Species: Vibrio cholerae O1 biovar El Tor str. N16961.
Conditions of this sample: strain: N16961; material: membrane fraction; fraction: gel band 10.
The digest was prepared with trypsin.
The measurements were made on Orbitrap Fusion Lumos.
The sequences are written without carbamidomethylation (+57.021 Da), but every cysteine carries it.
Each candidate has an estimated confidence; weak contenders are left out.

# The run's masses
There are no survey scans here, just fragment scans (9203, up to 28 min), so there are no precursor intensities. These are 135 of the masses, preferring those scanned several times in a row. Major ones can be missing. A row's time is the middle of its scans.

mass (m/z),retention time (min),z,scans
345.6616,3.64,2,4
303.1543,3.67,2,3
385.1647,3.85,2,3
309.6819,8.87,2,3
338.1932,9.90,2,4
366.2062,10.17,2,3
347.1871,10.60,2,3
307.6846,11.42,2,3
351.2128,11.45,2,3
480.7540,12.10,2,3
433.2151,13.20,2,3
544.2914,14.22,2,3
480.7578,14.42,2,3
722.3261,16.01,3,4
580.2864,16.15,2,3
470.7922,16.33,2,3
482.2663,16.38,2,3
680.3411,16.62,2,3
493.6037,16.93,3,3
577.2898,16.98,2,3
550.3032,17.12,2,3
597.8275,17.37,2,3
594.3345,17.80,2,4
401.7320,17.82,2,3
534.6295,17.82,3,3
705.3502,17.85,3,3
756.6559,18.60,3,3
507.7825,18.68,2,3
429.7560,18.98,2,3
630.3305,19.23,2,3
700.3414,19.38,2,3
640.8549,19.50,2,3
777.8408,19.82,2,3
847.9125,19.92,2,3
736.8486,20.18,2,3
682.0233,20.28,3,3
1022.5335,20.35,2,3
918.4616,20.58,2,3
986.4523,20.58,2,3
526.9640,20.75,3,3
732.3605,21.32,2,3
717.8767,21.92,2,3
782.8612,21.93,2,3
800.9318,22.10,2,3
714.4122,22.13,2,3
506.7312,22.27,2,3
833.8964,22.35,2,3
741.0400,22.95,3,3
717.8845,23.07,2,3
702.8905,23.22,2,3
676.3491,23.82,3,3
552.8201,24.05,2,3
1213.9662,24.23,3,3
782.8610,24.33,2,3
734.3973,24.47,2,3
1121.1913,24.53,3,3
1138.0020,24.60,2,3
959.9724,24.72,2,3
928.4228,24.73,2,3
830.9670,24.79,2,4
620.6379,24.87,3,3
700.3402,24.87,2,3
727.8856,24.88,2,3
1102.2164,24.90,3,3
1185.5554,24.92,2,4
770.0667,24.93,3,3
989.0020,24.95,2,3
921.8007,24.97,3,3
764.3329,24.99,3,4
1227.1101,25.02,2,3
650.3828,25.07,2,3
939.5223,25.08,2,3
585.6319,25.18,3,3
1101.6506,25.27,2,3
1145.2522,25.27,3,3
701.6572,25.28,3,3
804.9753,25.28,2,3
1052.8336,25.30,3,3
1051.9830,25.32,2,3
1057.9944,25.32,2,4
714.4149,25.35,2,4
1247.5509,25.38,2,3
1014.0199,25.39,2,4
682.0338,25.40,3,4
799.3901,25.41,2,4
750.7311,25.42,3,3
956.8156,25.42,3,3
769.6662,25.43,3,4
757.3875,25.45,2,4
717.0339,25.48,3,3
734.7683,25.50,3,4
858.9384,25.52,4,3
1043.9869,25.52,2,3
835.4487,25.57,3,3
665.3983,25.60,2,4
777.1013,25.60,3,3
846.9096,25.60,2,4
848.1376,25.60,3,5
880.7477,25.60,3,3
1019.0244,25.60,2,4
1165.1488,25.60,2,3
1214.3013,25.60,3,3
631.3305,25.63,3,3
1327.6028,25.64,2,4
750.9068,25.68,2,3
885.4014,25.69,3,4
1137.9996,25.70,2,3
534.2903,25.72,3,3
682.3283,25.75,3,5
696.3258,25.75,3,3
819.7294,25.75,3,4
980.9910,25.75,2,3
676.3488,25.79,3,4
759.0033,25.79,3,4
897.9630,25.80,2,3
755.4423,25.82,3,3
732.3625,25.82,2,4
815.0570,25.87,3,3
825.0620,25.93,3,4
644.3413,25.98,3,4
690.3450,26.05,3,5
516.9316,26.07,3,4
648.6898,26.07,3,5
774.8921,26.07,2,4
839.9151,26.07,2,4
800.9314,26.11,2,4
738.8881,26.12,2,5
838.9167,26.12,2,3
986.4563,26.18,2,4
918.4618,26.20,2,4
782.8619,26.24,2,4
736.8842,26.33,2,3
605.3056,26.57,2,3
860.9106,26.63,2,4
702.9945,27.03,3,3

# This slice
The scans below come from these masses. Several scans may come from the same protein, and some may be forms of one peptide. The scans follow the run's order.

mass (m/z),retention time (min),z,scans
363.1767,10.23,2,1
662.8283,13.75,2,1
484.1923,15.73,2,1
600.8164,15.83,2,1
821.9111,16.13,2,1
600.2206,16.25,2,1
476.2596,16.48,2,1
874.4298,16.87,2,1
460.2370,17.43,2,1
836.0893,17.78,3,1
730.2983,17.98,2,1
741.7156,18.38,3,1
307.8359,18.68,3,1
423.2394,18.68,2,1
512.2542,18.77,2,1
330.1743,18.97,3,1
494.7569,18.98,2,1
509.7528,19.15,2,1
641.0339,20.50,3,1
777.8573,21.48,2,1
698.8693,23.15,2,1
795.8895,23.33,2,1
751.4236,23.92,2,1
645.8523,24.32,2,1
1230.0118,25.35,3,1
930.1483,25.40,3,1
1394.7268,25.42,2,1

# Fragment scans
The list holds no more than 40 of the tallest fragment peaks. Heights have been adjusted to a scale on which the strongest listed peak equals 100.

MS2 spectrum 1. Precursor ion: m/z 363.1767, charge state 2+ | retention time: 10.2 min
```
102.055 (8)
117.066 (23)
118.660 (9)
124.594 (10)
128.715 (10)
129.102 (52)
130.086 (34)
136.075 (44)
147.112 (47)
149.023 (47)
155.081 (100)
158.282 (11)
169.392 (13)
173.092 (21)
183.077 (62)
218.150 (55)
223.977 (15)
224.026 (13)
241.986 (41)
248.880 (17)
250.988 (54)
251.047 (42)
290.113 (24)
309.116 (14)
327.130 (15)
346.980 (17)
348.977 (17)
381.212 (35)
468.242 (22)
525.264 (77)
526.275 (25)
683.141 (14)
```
Fragment annotation: a1 102.06; y1-H2O 129.10; y1-NH3 130.09; imm(Y) 136.08; y1 147.11; a2 173.09; b2-H2O 183.08; y2 218.15; b4-H2O 327.13; y3 381.21; y4 468.24; y5 525.26
Top candidate: EAGSYAK, fairly confident, 95%
Protein: Lipoprotein (VC_A0125, Q9KN40)

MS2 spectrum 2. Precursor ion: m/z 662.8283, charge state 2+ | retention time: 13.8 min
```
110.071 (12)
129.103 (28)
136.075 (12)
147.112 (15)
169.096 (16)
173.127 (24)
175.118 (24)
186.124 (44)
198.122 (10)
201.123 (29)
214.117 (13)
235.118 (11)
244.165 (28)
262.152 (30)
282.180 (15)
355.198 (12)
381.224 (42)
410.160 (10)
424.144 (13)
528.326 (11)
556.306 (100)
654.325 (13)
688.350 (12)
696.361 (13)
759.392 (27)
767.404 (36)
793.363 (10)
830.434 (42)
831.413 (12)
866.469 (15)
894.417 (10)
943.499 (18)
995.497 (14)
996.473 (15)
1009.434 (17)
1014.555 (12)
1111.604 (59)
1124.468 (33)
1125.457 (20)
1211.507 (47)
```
Fragment annotation: imm(H) 110.07; y1-H2O 129.10; y1 147.11; y3 381.22; p-NH3(2+) 654.33; y6 696.36; y7 767.40; y8 866.47; y9 995.50
Top candidate: GNGTEVASLDPHK, confident, 99%
Protein: Oligopeptide ABC transporter, periplasmic oligopeptide-binding protein (VC_1091, Q9KT14)

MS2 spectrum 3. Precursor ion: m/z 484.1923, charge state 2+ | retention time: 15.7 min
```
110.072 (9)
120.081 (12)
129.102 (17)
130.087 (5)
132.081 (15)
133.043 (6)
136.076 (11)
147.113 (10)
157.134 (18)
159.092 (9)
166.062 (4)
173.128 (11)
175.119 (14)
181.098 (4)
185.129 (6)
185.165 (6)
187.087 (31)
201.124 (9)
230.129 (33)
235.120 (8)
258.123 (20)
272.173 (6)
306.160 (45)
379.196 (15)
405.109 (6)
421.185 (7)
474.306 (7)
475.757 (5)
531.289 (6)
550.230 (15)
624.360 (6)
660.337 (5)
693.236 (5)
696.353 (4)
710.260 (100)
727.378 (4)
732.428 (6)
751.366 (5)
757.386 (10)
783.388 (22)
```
Fragment annotation: imm(C(cam)) 133.04; imm(W) 159.09; y1 175.12; a2 230.13; b2 258.12; y2 306.16; internal CED 405.11; y3 421.19; y4 550.23; y5-NH3 693.24; y5 710.26
Top candidate: AWCEDMR, confident, 99%
Protein: Lipoprotein (VC_A0125, Q9KN40)

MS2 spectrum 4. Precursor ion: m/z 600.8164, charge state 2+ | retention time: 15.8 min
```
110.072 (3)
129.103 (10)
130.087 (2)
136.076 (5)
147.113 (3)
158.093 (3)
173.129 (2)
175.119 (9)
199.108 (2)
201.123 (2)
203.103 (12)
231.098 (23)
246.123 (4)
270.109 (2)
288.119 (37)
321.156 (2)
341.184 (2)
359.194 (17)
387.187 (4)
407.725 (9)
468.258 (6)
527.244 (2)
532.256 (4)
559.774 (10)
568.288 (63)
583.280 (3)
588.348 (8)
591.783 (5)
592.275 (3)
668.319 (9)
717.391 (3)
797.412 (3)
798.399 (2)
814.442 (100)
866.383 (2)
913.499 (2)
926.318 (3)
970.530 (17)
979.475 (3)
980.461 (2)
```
Fragment annotation: y1-NH3 158.09; y1 175.12; a2 203.10; b2 231.10; b3-H2O 270.11; b3 288.12; a4 359.19; b4 387.19; y7(2+) 407.73; internal PESNV 527.24; y5 588.35; y6 717.39; y7-NH3 797.41; y7 814.44; y9 970.53
Top candidate: TEGVPESNVIR, confident, 99%
Protein: Oligopeptide ABC transporter, periplasmic oligopeptide-binding protein (VC_1091, Q9KT14)

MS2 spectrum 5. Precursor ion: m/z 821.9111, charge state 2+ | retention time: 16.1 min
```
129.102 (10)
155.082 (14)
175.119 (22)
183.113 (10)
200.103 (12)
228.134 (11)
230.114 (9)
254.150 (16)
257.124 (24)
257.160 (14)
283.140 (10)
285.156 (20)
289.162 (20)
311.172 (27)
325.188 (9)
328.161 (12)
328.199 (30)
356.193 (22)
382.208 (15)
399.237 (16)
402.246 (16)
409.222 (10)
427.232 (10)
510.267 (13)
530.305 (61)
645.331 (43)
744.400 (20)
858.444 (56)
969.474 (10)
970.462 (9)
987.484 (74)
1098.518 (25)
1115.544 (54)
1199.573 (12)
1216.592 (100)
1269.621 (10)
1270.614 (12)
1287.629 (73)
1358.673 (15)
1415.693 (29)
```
Fragment annotation: y1 175.12; internal GAA 200.10; b3 228.13; internal TQ 230.11; a4 257.16; b4 285.16; y2 289.16; a5 328.20; b5 356.19; a6 399.24; y3 402.25; b6-H2O 409.22; b6 427.23; b7-H2O 510.27; y4 530.31; y5 645.33; y6 744.40; y7 858.44; y8-H2O 969.47; y8-NH3 970.46; y8 987.48; y9-NH3 1098.52; y9 1115.54; y10-NH3 1199.57; y10 1216.59; y11-H2O 1269.62; y11-NH3 1270.61; y11 1287.63; y12 1358.67; y13 1415.69
Top candidate: AGVGAATQENVDQLNR, confident, 99%
Protein: TraF protein (VC_A0738, Q9KLK5)

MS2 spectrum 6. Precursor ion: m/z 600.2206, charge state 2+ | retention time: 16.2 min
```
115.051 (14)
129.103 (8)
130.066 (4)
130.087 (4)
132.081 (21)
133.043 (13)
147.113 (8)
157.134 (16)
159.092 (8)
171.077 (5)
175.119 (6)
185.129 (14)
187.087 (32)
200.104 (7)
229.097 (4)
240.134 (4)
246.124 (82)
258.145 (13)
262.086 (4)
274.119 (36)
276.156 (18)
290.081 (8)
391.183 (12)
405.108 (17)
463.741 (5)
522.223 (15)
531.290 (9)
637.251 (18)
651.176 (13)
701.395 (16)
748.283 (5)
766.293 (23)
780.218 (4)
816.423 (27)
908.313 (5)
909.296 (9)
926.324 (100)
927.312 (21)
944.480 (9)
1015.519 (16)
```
Fragment annotation: y1-H2O 129.10; y1-NH3 130.09; imm(C(cam)) 133.04; y1 147.11; imm(W) 159.09; a2 246.12; y2-H2O 258.15; internal CE-CO 262.09; b2 274.12; y2 276.16; internal CE 290.08; y3 391.18; internal CED 405.11; y4 522.22; y5 637.25; y6-H2O 748.28; y6 766.29; y7-H2O 908.31; y7-NH3 909.30; y7 926.32
Top candidate: SWCEDMDEK, confident, 99%
Protein: Lipoprotein (VC_A0125, Q9KN40)
Looks chimeric with: ALAQDGIEQVR, 2+, precursor 600.32. Ions: y1 175.12; b2 185.13; y4 531.29; y6 701.40; y7 816.42; y8 944.48; y9 1015.52

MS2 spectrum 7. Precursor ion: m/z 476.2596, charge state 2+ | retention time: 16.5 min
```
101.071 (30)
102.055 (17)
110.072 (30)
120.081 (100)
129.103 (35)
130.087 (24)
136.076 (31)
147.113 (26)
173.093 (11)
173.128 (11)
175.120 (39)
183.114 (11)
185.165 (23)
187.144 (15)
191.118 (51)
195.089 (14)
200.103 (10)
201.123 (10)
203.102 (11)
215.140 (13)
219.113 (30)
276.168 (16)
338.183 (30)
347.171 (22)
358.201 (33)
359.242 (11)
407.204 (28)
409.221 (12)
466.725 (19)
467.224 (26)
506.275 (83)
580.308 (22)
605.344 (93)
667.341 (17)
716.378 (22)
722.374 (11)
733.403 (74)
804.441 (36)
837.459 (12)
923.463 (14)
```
Fragment annotation: imm(Q) 101.07; imm(F) 120.08; y1 175.12; a2 191.12; internal AQ 200.10; b2 219.11; y2 276.17; b3 347.17; y6-H2O(2+) 358.20; y3 407.20; y4 506.28; y5 605.34; y6-NH3 716.38; y6 733.40; y7 804.44
Top candidate: FAQVVMTR, confident, 99%
Protein: 6-phospho-beta-glucosidase (VC_1558, Q9KRS8)
Looks chimeric with: VIGHVANASLEYR, 3+, precursor 476.92. Ions: y2 338.18; y3 467.22; y4 580.31; y5 667.34; y8 923.46

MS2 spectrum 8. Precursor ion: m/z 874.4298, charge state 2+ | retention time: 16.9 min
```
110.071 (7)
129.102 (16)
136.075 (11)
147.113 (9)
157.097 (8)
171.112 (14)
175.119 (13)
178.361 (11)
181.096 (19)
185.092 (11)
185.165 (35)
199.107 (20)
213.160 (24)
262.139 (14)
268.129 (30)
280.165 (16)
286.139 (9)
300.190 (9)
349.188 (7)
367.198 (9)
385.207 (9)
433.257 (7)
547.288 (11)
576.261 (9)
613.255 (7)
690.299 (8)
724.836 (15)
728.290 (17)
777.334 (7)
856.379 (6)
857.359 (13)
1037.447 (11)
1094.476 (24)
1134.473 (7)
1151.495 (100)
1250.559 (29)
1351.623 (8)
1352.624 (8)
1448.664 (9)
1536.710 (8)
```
Fragment annotation: y1-H2O 129.10; imm(Y) 136.08; y1 147.11; internal VG 157.10; internal PT-CO 171.11; internal PT-H2O 181.10; internal SP 185.09; a2 185.17; internal PT 199.11; b2 213.16; y2 262.14; internal SPT-H2O 268.13; internal SPT 286.14; b3 300.19; internal VSPT 385.21; y5 576.26; internal PSNNAE 613.26; y6 690.30; y14(2+) 724.84; y7 777.33; y8-H2O 856.38; y8-NH3 857.36; y9 1037.45; y10 1094.48; y11-NH3 1134.47; y11 1151.50; y12 1250.56; y13 1351.62; y13 M+1 1352.62; y14 1448.66
Top candidate: LVSPTVGGYPSNNAEDK, confident, 99%
Protein: Oligopeptide ABC transporter, periplasmic oligopeptide-binding protein (VC_1091, Q9KT14)

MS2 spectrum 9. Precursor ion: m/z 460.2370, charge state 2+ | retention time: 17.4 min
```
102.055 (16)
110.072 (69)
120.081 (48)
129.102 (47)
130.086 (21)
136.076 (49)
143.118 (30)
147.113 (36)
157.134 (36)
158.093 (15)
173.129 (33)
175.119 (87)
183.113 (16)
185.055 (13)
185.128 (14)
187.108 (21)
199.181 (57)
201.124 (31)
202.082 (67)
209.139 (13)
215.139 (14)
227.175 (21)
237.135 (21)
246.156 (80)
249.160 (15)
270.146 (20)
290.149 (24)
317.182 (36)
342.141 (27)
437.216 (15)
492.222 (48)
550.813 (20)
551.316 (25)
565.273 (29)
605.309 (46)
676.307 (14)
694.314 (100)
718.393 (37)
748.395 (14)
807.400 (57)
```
Fragment annotation: y1-NH3 158.09; y1 175.12; b2-NH3 185.06; b2 202.08; y2 246.16; y4 492.22; y5 605.31; y6 718.39
Top candidate: SNLLMDAR, confident, 99%
Protein: TraF protein (VC_A0738, Q9KLK5)

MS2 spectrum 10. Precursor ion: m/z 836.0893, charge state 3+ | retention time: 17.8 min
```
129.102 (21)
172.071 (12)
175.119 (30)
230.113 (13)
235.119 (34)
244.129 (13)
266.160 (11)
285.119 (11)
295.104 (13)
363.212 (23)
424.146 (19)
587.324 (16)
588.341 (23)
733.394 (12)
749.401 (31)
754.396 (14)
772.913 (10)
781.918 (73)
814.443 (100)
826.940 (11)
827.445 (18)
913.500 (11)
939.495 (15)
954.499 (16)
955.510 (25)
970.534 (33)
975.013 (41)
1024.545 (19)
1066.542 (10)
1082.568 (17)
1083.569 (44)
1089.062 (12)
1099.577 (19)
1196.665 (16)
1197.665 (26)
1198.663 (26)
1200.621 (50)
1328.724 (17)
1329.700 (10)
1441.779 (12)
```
Compared with scan 4, the neutral mass is about 1305.63 Da heavier. Shared peaks include that scan's y1, y5, y7 and y9.
Fragment annotation: b2 172.07; y1 175.12; internal PH 235.12; internal HK 266.16; internal PHK 363.21; y5 588.34; y13(2+) 733.39; y14-H2O(2+) 772.91; y14(2+) 781.92; y7 814.44; y8 913.50; y17(2+) 939.50; y9 970.53; y18(2+) 975.01; y19(2+) 1024.55; y10-NH3 1082.57; y20(2+) 1089.06; y10 1099.58; y11 1200.62; y12 1328.72
Top candidate: GNGTEVASLDPHKTEGVPESNVIR, confident, 99%
Protein: Oligopeptide ABC transporter, periplasmic oligopeptide-binding protein (VC_1091, Q9KT14)

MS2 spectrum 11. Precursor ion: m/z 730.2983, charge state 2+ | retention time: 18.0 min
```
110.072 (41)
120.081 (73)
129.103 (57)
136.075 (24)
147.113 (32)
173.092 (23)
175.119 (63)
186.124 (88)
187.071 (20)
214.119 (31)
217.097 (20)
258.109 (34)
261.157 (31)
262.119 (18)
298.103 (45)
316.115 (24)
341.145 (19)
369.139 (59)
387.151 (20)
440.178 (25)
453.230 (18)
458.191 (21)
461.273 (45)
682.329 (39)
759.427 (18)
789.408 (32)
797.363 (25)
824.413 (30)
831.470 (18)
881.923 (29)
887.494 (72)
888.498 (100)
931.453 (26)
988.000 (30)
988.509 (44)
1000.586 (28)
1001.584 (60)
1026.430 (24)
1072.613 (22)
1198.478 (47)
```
Fragment annotation: imm(F) 120.08; y1 175.12; b2 262.12; y3 453.23; y5 682.33; y6 797.36; y8 1026.43; y10 1198.48
Top candidate: FNGDNDDTQFMR, confident, 99%
Protein: TraF protein (VC_A0738, Q9KLK5)
Looks chimeric with: EADAALGAANITVNK, 2+, precursor 729.38. Ions: y1 147.11; y2 261.16; b3 316.12; b4 387.15; b5 458.19; y4 461.27; y9 887.49; y10 1000.59

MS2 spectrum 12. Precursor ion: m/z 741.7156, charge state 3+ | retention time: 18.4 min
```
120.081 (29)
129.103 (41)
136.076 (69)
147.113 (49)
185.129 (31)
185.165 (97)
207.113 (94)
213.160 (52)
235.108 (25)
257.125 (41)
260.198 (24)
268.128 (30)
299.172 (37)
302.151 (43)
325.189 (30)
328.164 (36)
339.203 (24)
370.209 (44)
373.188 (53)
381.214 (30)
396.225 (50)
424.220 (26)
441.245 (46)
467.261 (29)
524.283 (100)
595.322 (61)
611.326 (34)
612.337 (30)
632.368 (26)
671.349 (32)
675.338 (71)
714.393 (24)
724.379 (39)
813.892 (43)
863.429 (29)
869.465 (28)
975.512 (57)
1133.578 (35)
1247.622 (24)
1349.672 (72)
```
Fragment annotation: y1-H2O 129.10; imm(Y) 136.08; y1 147.11; a2 185.17; b2 213.16; y3 381.21; y12(2+) 675.34; y15(2+) 813.89; y16(2+) 863.43; y12 1349.67
Top candidate: LVSPTVGGYPSNNAEDKIYAK, fairly confident, 90%
Protein: Oligopeptide ABC transporter, periplasmic oligopeptide-binding protein (VC_1091, Q9KT14)

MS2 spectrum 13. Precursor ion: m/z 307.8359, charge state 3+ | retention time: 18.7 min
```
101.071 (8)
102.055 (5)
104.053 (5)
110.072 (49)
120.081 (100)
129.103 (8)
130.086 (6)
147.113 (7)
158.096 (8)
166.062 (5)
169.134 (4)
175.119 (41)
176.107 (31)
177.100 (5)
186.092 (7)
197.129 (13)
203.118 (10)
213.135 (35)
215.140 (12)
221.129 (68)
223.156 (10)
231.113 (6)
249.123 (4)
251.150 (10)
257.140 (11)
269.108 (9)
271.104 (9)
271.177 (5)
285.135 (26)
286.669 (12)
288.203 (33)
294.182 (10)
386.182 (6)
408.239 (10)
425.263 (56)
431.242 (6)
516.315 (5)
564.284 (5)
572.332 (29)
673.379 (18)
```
Fragment annotation: imm(H) 110.07; imm(F) 120.08; y1 175.12; y3(2+) 213.14; a2 221.13; internal HI-CO 223.16; b2-H2O 231.11; b2 249.12; internal HI 251.15; internal FH-CO 257.14; y2-NH3 271.18; internal FH 285.14; y4(2+) 286.67; y2 288.20; internal TFH 386.18; y3-NH3 408.24; y3 425.26; y4 572.33; y5 673.38
Top candidate: TFTFHIR, confident, 99%
Protein: Oligopeptide ABC transporter, periplasmic oligopeptide-binding protein (VC_1091, Q9KT14)

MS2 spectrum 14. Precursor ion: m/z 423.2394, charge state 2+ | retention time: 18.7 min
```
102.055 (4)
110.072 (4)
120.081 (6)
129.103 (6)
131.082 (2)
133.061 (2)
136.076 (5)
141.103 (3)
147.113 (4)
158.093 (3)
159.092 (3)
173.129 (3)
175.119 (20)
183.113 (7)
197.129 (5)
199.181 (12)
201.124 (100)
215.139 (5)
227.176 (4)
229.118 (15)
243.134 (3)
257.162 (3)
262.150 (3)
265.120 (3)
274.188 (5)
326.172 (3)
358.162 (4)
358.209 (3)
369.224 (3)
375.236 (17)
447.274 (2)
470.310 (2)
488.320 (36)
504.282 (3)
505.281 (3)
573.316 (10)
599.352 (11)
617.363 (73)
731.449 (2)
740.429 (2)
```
Fragment annotation: a1 102.06; y1-NH3 158.09; y1 175.12; internal II-CO 199.18; a2 201.12; internal II 227.18; b2 229.12; b3 358.16; y4-H2O 470.31; y4 488.32; y5-H2O 599.35; y5 617.36
Top candidate: EVESIIR, doubtful, 25%; DLETVIR, doubtful, 5%; EVEISIR, doubtful, 5%
Protein: ATP-dependent protease ATPase subunit HslU (hslU, Q9KNQ7), if the peptide is right

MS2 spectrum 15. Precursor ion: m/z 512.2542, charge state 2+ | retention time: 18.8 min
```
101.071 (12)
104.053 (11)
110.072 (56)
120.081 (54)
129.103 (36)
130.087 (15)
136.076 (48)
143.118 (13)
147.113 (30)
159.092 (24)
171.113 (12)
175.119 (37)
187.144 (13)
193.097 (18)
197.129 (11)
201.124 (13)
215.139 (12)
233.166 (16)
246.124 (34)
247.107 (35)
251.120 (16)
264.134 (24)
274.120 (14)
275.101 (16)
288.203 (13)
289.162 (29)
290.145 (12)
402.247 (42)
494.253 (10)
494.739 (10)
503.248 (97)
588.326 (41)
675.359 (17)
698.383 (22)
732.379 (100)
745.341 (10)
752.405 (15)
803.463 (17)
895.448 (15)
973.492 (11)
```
Fragment annotation: a1 101.07; imm(Y) 136.08; imm(W) 159.09; y1 175.12; a2 264.13; b2-H2O 274.12; b2-NH3 275.10; y2 289.16; y3 402.25; p-H2O(2+) 503.25; y4 588.33; y5 675.36; y6 732.38; y7 895.45
Top candidate: QYGSWLNR, confident, 99%
Protein: 6-phospho-beta-glucosidase (VC_1558, Q9KRS8)

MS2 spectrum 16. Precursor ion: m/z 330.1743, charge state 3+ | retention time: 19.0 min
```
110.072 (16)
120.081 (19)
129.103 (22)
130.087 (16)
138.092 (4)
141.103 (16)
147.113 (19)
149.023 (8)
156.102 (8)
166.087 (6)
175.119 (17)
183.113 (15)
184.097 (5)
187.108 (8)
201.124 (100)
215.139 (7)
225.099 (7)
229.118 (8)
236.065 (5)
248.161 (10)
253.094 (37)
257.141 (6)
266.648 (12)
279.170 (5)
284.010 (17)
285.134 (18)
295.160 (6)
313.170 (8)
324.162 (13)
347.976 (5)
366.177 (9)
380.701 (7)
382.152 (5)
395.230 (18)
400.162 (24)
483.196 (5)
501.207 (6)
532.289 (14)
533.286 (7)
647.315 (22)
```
Fragment annotation: imm(H) 110.07; imm(F) 120.08; y1-H2O 129.10; y1-NH3 130.09; y1 147.11; a2 201.12; internal DH-CO 225.10; b2 229.12; y2 248.16; internal DH 253.09; internal HF-CO 257.14; y4(2+) 266.65; internal HF 285.13; y5(2+) 324.16; internal IDH 366.18; y6(2+) 380.70; y3 395.23; internal DHF 400.16; internal DHFT 501.21; y4 532.29; y5 647.32
Top candidate: DLIDHFTK, confident, 99%
Protein: 6-phospho-beta-glucosidase (VC_1558, Q9KRS8)

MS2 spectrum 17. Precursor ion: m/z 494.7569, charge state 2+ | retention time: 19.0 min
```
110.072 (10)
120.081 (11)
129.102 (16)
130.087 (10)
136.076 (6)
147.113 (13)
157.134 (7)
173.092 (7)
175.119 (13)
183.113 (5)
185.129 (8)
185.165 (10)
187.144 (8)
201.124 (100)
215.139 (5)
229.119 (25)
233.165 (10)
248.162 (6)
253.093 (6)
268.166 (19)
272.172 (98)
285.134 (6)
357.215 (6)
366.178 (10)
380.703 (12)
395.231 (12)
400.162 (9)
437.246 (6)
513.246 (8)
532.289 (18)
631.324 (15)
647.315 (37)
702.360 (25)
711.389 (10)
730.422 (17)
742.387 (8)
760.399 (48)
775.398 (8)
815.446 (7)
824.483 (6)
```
The same neutral mass as scan 16, in a different charge state and at about the same time. Recurring here: scan 16's b2, y1, y2, y3, y4, y5 and y6(2+).
Fragment annotation: imm(H) 110.07; imm(F) 120.08; y1-H2O 129.10; y1-NH3 130.09; y1 147.11; a2 201.12; b2 229.12; y2 248.16; internal DH 253.09; internal HF 285.13; internal IDH 366.18; y6(2+) 380.70; y3 395.23; internal DHF 400.16; y7(2+) 437.25; internal IDHF 513.25; y4 532.29; y5 647.32; y6-H2O 742.39; y6 760.40
Top candidate: DLIDHFTK, confident, 99%
Protein: 6-phospho-beta-glucosidase (VC_1558, Q9KRS8)
Looks chimeric with: ATIALMDPR, 2+, precursor 494.27. Ions: b2 173.09; y1 175.12; y2 272.17; b4 357.22; y5 631.32; y6 702.36; y7 815.45

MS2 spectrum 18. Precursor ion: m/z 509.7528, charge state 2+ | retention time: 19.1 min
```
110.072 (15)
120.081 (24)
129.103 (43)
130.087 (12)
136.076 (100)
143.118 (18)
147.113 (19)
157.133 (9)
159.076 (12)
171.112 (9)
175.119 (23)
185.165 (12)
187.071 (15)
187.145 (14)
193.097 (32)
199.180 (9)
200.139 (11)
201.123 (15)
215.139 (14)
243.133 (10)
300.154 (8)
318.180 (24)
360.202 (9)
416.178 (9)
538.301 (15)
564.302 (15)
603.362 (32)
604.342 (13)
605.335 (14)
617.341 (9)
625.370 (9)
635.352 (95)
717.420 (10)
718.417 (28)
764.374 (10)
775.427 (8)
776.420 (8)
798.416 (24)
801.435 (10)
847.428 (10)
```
Fragment annotation: imm(Y) 136.08; y1 175.12; a2 193.10; y5(2+) 318.18; y4 538.30; y5-H2O 617.34; y5 635.35; y6 798.42
Top candidate: GYYPSYLR, confident, 99%
Protein: 6-phospho-beta-glucosidase (VC_1558, Q9KRS8)

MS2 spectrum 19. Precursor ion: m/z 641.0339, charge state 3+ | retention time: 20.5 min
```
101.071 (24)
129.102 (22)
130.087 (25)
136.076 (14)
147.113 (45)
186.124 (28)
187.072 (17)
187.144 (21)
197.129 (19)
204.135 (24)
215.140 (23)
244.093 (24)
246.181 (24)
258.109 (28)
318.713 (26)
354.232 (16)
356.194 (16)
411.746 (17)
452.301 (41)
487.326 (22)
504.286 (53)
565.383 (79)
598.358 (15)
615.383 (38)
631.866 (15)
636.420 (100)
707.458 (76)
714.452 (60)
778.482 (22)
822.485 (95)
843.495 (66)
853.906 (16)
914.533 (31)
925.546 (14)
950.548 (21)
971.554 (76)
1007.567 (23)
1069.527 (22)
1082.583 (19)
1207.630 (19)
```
Fragment annotation: imm(Q) 101.07; y1-H2O 129.10; y1-NH3 130.09; y1 147.11; internal AD 187.07; internal PV 197.13; internal DQ 244.09; y2 246.18; internal AAD 258.11; b6(2+) 318.71; b7(2+) 354.23; internal VQQ 356.19; b8(2+) 411.75; b4 452.30; y4 487.33; b10(2+) 504.29; b5 565.38; y5-NH3 598.36; y5 615.38; b6 636.42; b7 707.46; y6 714.45; b8 822.49; y7 843.50; y8 914.53; b9 950.55; y9 971.55; b10 1007.57; y10-NH3 1082.58
Top candidate: RPVVIAADQGAEVQQLVK, confident, 99%
Protein: Biopolymer transport protein exbD1 (exbD1, O52044)

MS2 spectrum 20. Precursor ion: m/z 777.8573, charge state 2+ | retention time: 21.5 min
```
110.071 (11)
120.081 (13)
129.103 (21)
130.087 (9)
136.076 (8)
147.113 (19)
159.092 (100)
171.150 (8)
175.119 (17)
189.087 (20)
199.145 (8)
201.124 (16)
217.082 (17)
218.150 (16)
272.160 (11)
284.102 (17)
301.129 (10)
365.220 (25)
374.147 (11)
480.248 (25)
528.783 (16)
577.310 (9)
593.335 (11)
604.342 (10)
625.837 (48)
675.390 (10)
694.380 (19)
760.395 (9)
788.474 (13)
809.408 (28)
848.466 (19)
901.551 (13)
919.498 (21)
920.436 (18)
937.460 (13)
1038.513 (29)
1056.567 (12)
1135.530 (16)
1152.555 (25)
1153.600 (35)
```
Fragment annotation: imm(F) 120.08; y1-H2O 129.10; y1-NH3 130.09; y1 147.11; imm(W) 159.09; a2 189.09; y2-NH3 201.12; b2 217.08; y2 218.15; internal WN 301.13; y3 365.22; y4 480.25; y5 593.34; y6 694.38; y7 809.41; y8-NH3 920.44; y8 937.46; y9 1038.51; y10-NH3 1135.53; y10 1152.56
Top candidate: SEWNTQDTLDFAK, confident, 99%
Protein: Lipoprotein (VC_A0125, Q9KN40)

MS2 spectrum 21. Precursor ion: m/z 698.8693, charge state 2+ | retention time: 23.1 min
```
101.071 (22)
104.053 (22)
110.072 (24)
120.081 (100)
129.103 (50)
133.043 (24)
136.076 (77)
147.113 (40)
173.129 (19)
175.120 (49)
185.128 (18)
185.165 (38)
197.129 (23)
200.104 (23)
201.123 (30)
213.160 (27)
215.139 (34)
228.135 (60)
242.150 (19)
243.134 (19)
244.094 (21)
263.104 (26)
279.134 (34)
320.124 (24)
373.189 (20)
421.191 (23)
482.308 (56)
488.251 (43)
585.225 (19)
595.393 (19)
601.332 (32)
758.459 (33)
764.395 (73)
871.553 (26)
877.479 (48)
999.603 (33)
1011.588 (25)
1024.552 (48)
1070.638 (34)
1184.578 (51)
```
Fragment annotation: imm(F) 120.08; imm(C(cam)) 133.04; imm(Y) 136.08; internal LS-CO 173.13; y1 175.12; a2 185.17; internal LS 201.12; b2 213.16; b3 373.19; internal LCF 421.19; y4 488.25; y5 601.33; y6 764.40; y7 877.48; y8 1024.55; y9 1184.58
Top candidate: VLCFLYLSPER, confident, 99%
Protein: Chromosome partition protein MukE (mukE, Q9KRC7)

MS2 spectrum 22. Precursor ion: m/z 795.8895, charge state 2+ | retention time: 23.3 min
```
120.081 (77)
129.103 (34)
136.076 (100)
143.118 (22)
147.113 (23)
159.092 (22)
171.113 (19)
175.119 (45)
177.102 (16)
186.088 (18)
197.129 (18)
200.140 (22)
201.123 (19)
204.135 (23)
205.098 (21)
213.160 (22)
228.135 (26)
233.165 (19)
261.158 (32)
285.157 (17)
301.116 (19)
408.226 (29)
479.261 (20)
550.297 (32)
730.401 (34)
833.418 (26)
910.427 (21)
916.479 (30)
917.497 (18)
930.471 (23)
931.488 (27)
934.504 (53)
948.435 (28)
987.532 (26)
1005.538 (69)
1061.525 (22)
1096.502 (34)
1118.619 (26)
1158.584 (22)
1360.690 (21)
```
Fragment annotation: imm(F) 120.08; imm(W) 159.09; y1 175.12; a2 177.10; b2 205.10; internal EGN 301.12; y6 730.40; y7 916.48; y10 1158.58
Top candidate: FGVEGNAWGWAQLR, fairly confident, 90%
Protein: TraF protein (VC_A0738, Q9KLK5)

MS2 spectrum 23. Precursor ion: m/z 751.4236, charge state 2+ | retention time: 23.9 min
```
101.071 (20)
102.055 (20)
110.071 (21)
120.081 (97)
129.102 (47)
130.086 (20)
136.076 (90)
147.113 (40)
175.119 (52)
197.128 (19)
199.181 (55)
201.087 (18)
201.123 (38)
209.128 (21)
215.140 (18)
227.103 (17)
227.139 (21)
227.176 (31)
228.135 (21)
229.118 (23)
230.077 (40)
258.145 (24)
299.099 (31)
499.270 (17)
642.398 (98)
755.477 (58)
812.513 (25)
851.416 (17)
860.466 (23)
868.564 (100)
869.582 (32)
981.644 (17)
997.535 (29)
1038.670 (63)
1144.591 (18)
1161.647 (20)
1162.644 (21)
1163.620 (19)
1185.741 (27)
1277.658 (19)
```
Fragment annotation: imm(F) 120.08; y1 175.12; internal IL-CO 199.18; internal SI 201.12; internal IL 227.18; b2 230.08; internal SIG 258.15; b3-H2O 299.10; y6 642.40; y7 755.48; b8 860.47; y8 868.56; y9 981.64; y10 1038.67; y11 1185.74
Top candidate: NDSFGILLPSIGLR, confident, 99%
Protein: TraF protein (VC_A0738, Q9KLK5)

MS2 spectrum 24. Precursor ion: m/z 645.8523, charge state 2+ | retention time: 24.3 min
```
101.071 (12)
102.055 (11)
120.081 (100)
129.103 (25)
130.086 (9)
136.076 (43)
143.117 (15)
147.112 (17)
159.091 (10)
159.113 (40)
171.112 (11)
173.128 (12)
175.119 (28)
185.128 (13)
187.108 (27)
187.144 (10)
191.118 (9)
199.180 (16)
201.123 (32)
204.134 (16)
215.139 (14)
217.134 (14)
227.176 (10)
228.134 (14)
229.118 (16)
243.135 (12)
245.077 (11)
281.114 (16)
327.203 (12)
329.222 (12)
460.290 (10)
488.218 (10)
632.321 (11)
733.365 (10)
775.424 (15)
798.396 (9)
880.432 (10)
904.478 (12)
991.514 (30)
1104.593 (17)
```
Fragment annotation: imm(E) 102.06; y1-H2O 129.10; y1-NH3 130.09; y1 147.11; a2 159.11; b2 187.11; y2 204.13; y8 904.48; y9 991.51; y10 1104.59
Top candidate: SVLSELDMLVGK, confident, 99%
Protein: Chromosome partition protein MukE (mukE, Q9KRC7)

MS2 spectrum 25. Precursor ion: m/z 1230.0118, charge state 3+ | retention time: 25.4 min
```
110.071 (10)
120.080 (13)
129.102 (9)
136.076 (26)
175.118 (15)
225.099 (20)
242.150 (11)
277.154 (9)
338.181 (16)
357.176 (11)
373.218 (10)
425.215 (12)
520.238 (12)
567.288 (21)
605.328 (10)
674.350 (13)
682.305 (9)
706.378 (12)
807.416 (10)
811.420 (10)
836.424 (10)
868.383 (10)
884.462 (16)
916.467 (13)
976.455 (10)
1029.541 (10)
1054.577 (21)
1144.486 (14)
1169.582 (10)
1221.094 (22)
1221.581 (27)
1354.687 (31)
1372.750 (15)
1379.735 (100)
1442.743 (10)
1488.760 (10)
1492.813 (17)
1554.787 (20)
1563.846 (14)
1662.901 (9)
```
Fragment annotation: imm(F) 120.08; imm(Y) 136.08; y1 175.12; internal QL 242.15; b2 277.15; internal LDQ 357.18; b4 520.24; b16(2+) 836.42; y7 884.46; y9 1054.58; y10 1169.58; y12 1379.74; b13 1442.74; y13 1492.81; y14 1563.85; y15 1662.90
Top candidate: YLDQLADDKPLAVTAGIGIAVALPLDAVSLNFFTR, fairly confident, 90%
Protein: TraF protein (VC_A0738, Q9KLK5)

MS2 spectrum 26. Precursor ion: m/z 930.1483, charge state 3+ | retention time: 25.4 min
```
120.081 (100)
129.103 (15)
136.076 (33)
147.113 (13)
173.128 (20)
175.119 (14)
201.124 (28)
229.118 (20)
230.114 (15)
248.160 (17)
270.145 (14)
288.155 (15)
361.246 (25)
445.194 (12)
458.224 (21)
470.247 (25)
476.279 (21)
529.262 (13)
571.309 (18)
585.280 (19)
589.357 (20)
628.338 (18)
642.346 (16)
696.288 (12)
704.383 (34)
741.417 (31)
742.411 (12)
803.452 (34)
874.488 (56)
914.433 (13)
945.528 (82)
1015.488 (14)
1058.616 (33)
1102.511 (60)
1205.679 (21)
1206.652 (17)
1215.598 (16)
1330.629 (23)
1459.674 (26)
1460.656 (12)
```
Fragment annotation: imm(F) 120.08; y1-H2O 129.10; imm(Y) 136.08; y1 147.11; a2 201.12; b2 229.12; internal TQ 230.11; y2 248.16; y3 361.25; b4 458.22; b5 571.31; y5 589.36; b6 642.35; y6 704.38; b7 741.42; y7 803.45; y8 874.49; y9 945.53; y10 1058.62; y11 1205.68
Top candidate: LDTQIAVSGSYVSDFFIAAVDLDLTK, confident, 99%
Protein: TraF protein (VC_A0738, Q9KLK5)
Looks chimeric with: SLSIEDISTTEVDGHTR, 2+, precursor 930.46. Ions: y1 175.12; b3 288.16; y4 470.25; y8 914.43; y9 1015.49; y10 1102.51; y11 1215.60; y12 1330.63; y13 1459.67

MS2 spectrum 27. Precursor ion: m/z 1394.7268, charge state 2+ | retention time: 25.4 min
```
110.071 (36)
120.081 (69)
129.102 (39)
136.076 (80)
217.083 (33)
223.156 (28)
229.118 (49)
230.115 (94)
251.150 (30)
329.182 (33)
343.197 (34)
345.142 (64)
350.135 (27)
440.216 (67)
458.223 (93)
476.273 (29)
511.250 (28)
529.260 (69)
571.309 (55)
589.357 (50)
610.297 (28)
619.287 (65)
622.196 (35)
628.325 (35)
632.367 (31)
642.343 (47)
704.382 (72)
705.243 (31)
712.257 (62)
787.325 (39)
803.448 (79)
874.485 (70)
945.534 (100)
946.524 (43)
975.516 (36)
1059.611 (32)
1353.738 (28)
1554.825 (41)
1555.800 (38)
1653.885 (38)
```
The same neutral mass as scan 26, at another charge and at about the same time. Recurring here: that scan's b4, b5, b6, y5, y6, y7, y8 and y9.
Fragment annotation: imm(F) 120.08; y1-H2O 129.10; imm(Y) 136.08; internal DT 217.08; b2 229.12; internal TQ 230.12; internal TQI 343.20; internal DTQ 345.14; internal SDF 350.14; b4-H2O 440.22; b4 458.22; y4 476.27; b5 571.31; y5 589.36; b6 642.34; y6 704.38; y7 803.45; y8 874.49; y9 945.53; y14 1554.83; y15 1653.89
Top candidate: LDTQIAVSGSYVSDFFIAAVDLDLTK, fairly confident, 90%
Protein: TraF protein (VC_A0738, Q9KLK5)

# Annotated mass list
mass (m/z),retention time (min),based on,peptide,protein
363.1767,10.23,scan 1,EAGSYAK,Lipoprotein (Q9KN40)
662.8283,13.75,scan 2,GNGTEVASLDPHK,"Oligopeptide ABC transporter, periplasmic oligopeptide-binding protein (Q9KT14)"
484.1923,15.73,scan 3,AWCEDMR,Lipoprotein (Q9KN40)
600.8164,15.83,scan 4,TEGVPESNVIR,"Oligopeptide ABC transporter, periplasmic oligopeptide-binding protein (Q9KT14)"
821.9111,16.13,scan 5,AGVGAATQENVDQLNR,TraF protein (Q9KLK5)
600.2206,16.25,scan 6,SWCEDMDEK,Lipoprotein (Q9KN40)
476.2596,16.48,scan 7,FAQVVMTR,6-phospho-beta-glucosidase (Q9KRS8)
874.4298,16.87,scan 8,LVSPTVGGYPSNNAEDK,"Oligopeptide ABC transporter, periplasmic oligopeptide-binding protein (Q9KT14)"
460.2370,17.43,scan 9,SNLLMDAR,TraF protein (Q9KLK5)
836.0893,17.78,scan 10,GNGTEVASLDPHKTEGVPESNVIR,"Oligopeptide ABC transporter, periplasmic oligopeptide-binding protein (Q9KT14)"
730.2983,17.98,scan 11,FNGDNDDTQFMR,TraF protein (Q9KLK5)
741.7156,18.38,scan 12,LVSPTVGGYPSNNAEDKIYAK,"Oligopeptide ABC transporter, periplasmic oligopeptide-binding protein (Q9KT14)"
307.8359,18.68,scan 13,TFTFHIR,"Oligopeptide ABC transporter, periplasmic oligopeptide-binding protein (Q9KT14)"
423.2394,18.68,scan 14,EVESIIR (only a guess),"hslU, if the peptide is right"
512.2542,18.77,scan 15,QYGSWLNR,6-phospho-beta-glucosidase (Q9KRS8)
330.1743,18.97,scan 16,DLIDHFTK,6-phospho-beta-glucosidase (Q9KRS8)
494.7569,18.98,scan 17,DLIDHFTK,6-phospho-beta-glucosidase (Q9KRS8)
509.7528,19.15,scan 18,GYYPSYLR,6-phospho-beta-glucosidase (Q9KRS8)
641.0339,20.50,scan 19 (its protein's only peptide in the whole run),RPVVIAADQGAEVQQLVK,exbD1 (rests on one peptide)
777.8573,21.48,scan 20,SEWNTQDTLDFAK,Lipoprotein (Q9KN40)
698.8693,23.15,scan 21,VLCFLYLSPER,mukE
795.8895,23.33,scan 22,FGVEGNAWGWAQLR,TraF protein (Q9KLK5)
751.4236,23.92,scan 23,NDSFGILLPSIGLR,TraF protein (Q9KLK5)
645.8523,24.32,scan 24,SVLSELDMLVGK,mukE
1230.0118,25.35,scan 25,YLDQLADDKPLAVTAGIGIAVALPLDAVSLNFFTR,TraF protein (Q9KLK5)
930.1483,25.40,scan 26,LDTQIAVSGSYVSDFFIAAVDLDLTK,TraF protein (Q9KLK5)
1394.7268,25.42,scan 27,LDTQIAVSGSYVSDFFIAAVDLDLTK,TraF protein (Q9KLK5)

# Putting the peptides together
- Scans 1, 3, 6 and 20: 4 peptides of Lipoprotein (VC_A0125, Q9KN40). These scans cover residues 24-30, 35-47, 59-67 and 76-82 of its 86 residues.
- Scans 2, 4, 8, 10, 12 and 13: 6 peptides of Oligopeptide ABC transporter, periplasmic oligopeptide-binding protein (VC_1091, Q9KT14). These scans cover residues 45-68, 98-104 and 516-536 of its 543 residues.
- Scans 5, 9, 11, 22, 23, 25, 26 and 27: 7 peptides of TraF protein (VC_A0738, Q9KLK5). These scans cover residues 51-58, 89-102, 126-176, 308-333 and 337-362 of its 413 residues.
- Scans 7, 15, 16, 17 and 18: 4 peptides of 6-phospho-beta-glucosidase (VC_1558, Q9KRS8). These scans cover residues 142-165 and 275-282 of its 478 residues.
- Scans 21 and 24: 2 peptides of Chromosome partition protein MukE (mukE, Q9KRC7). These scans cover residues 77-99 of its 231 residues.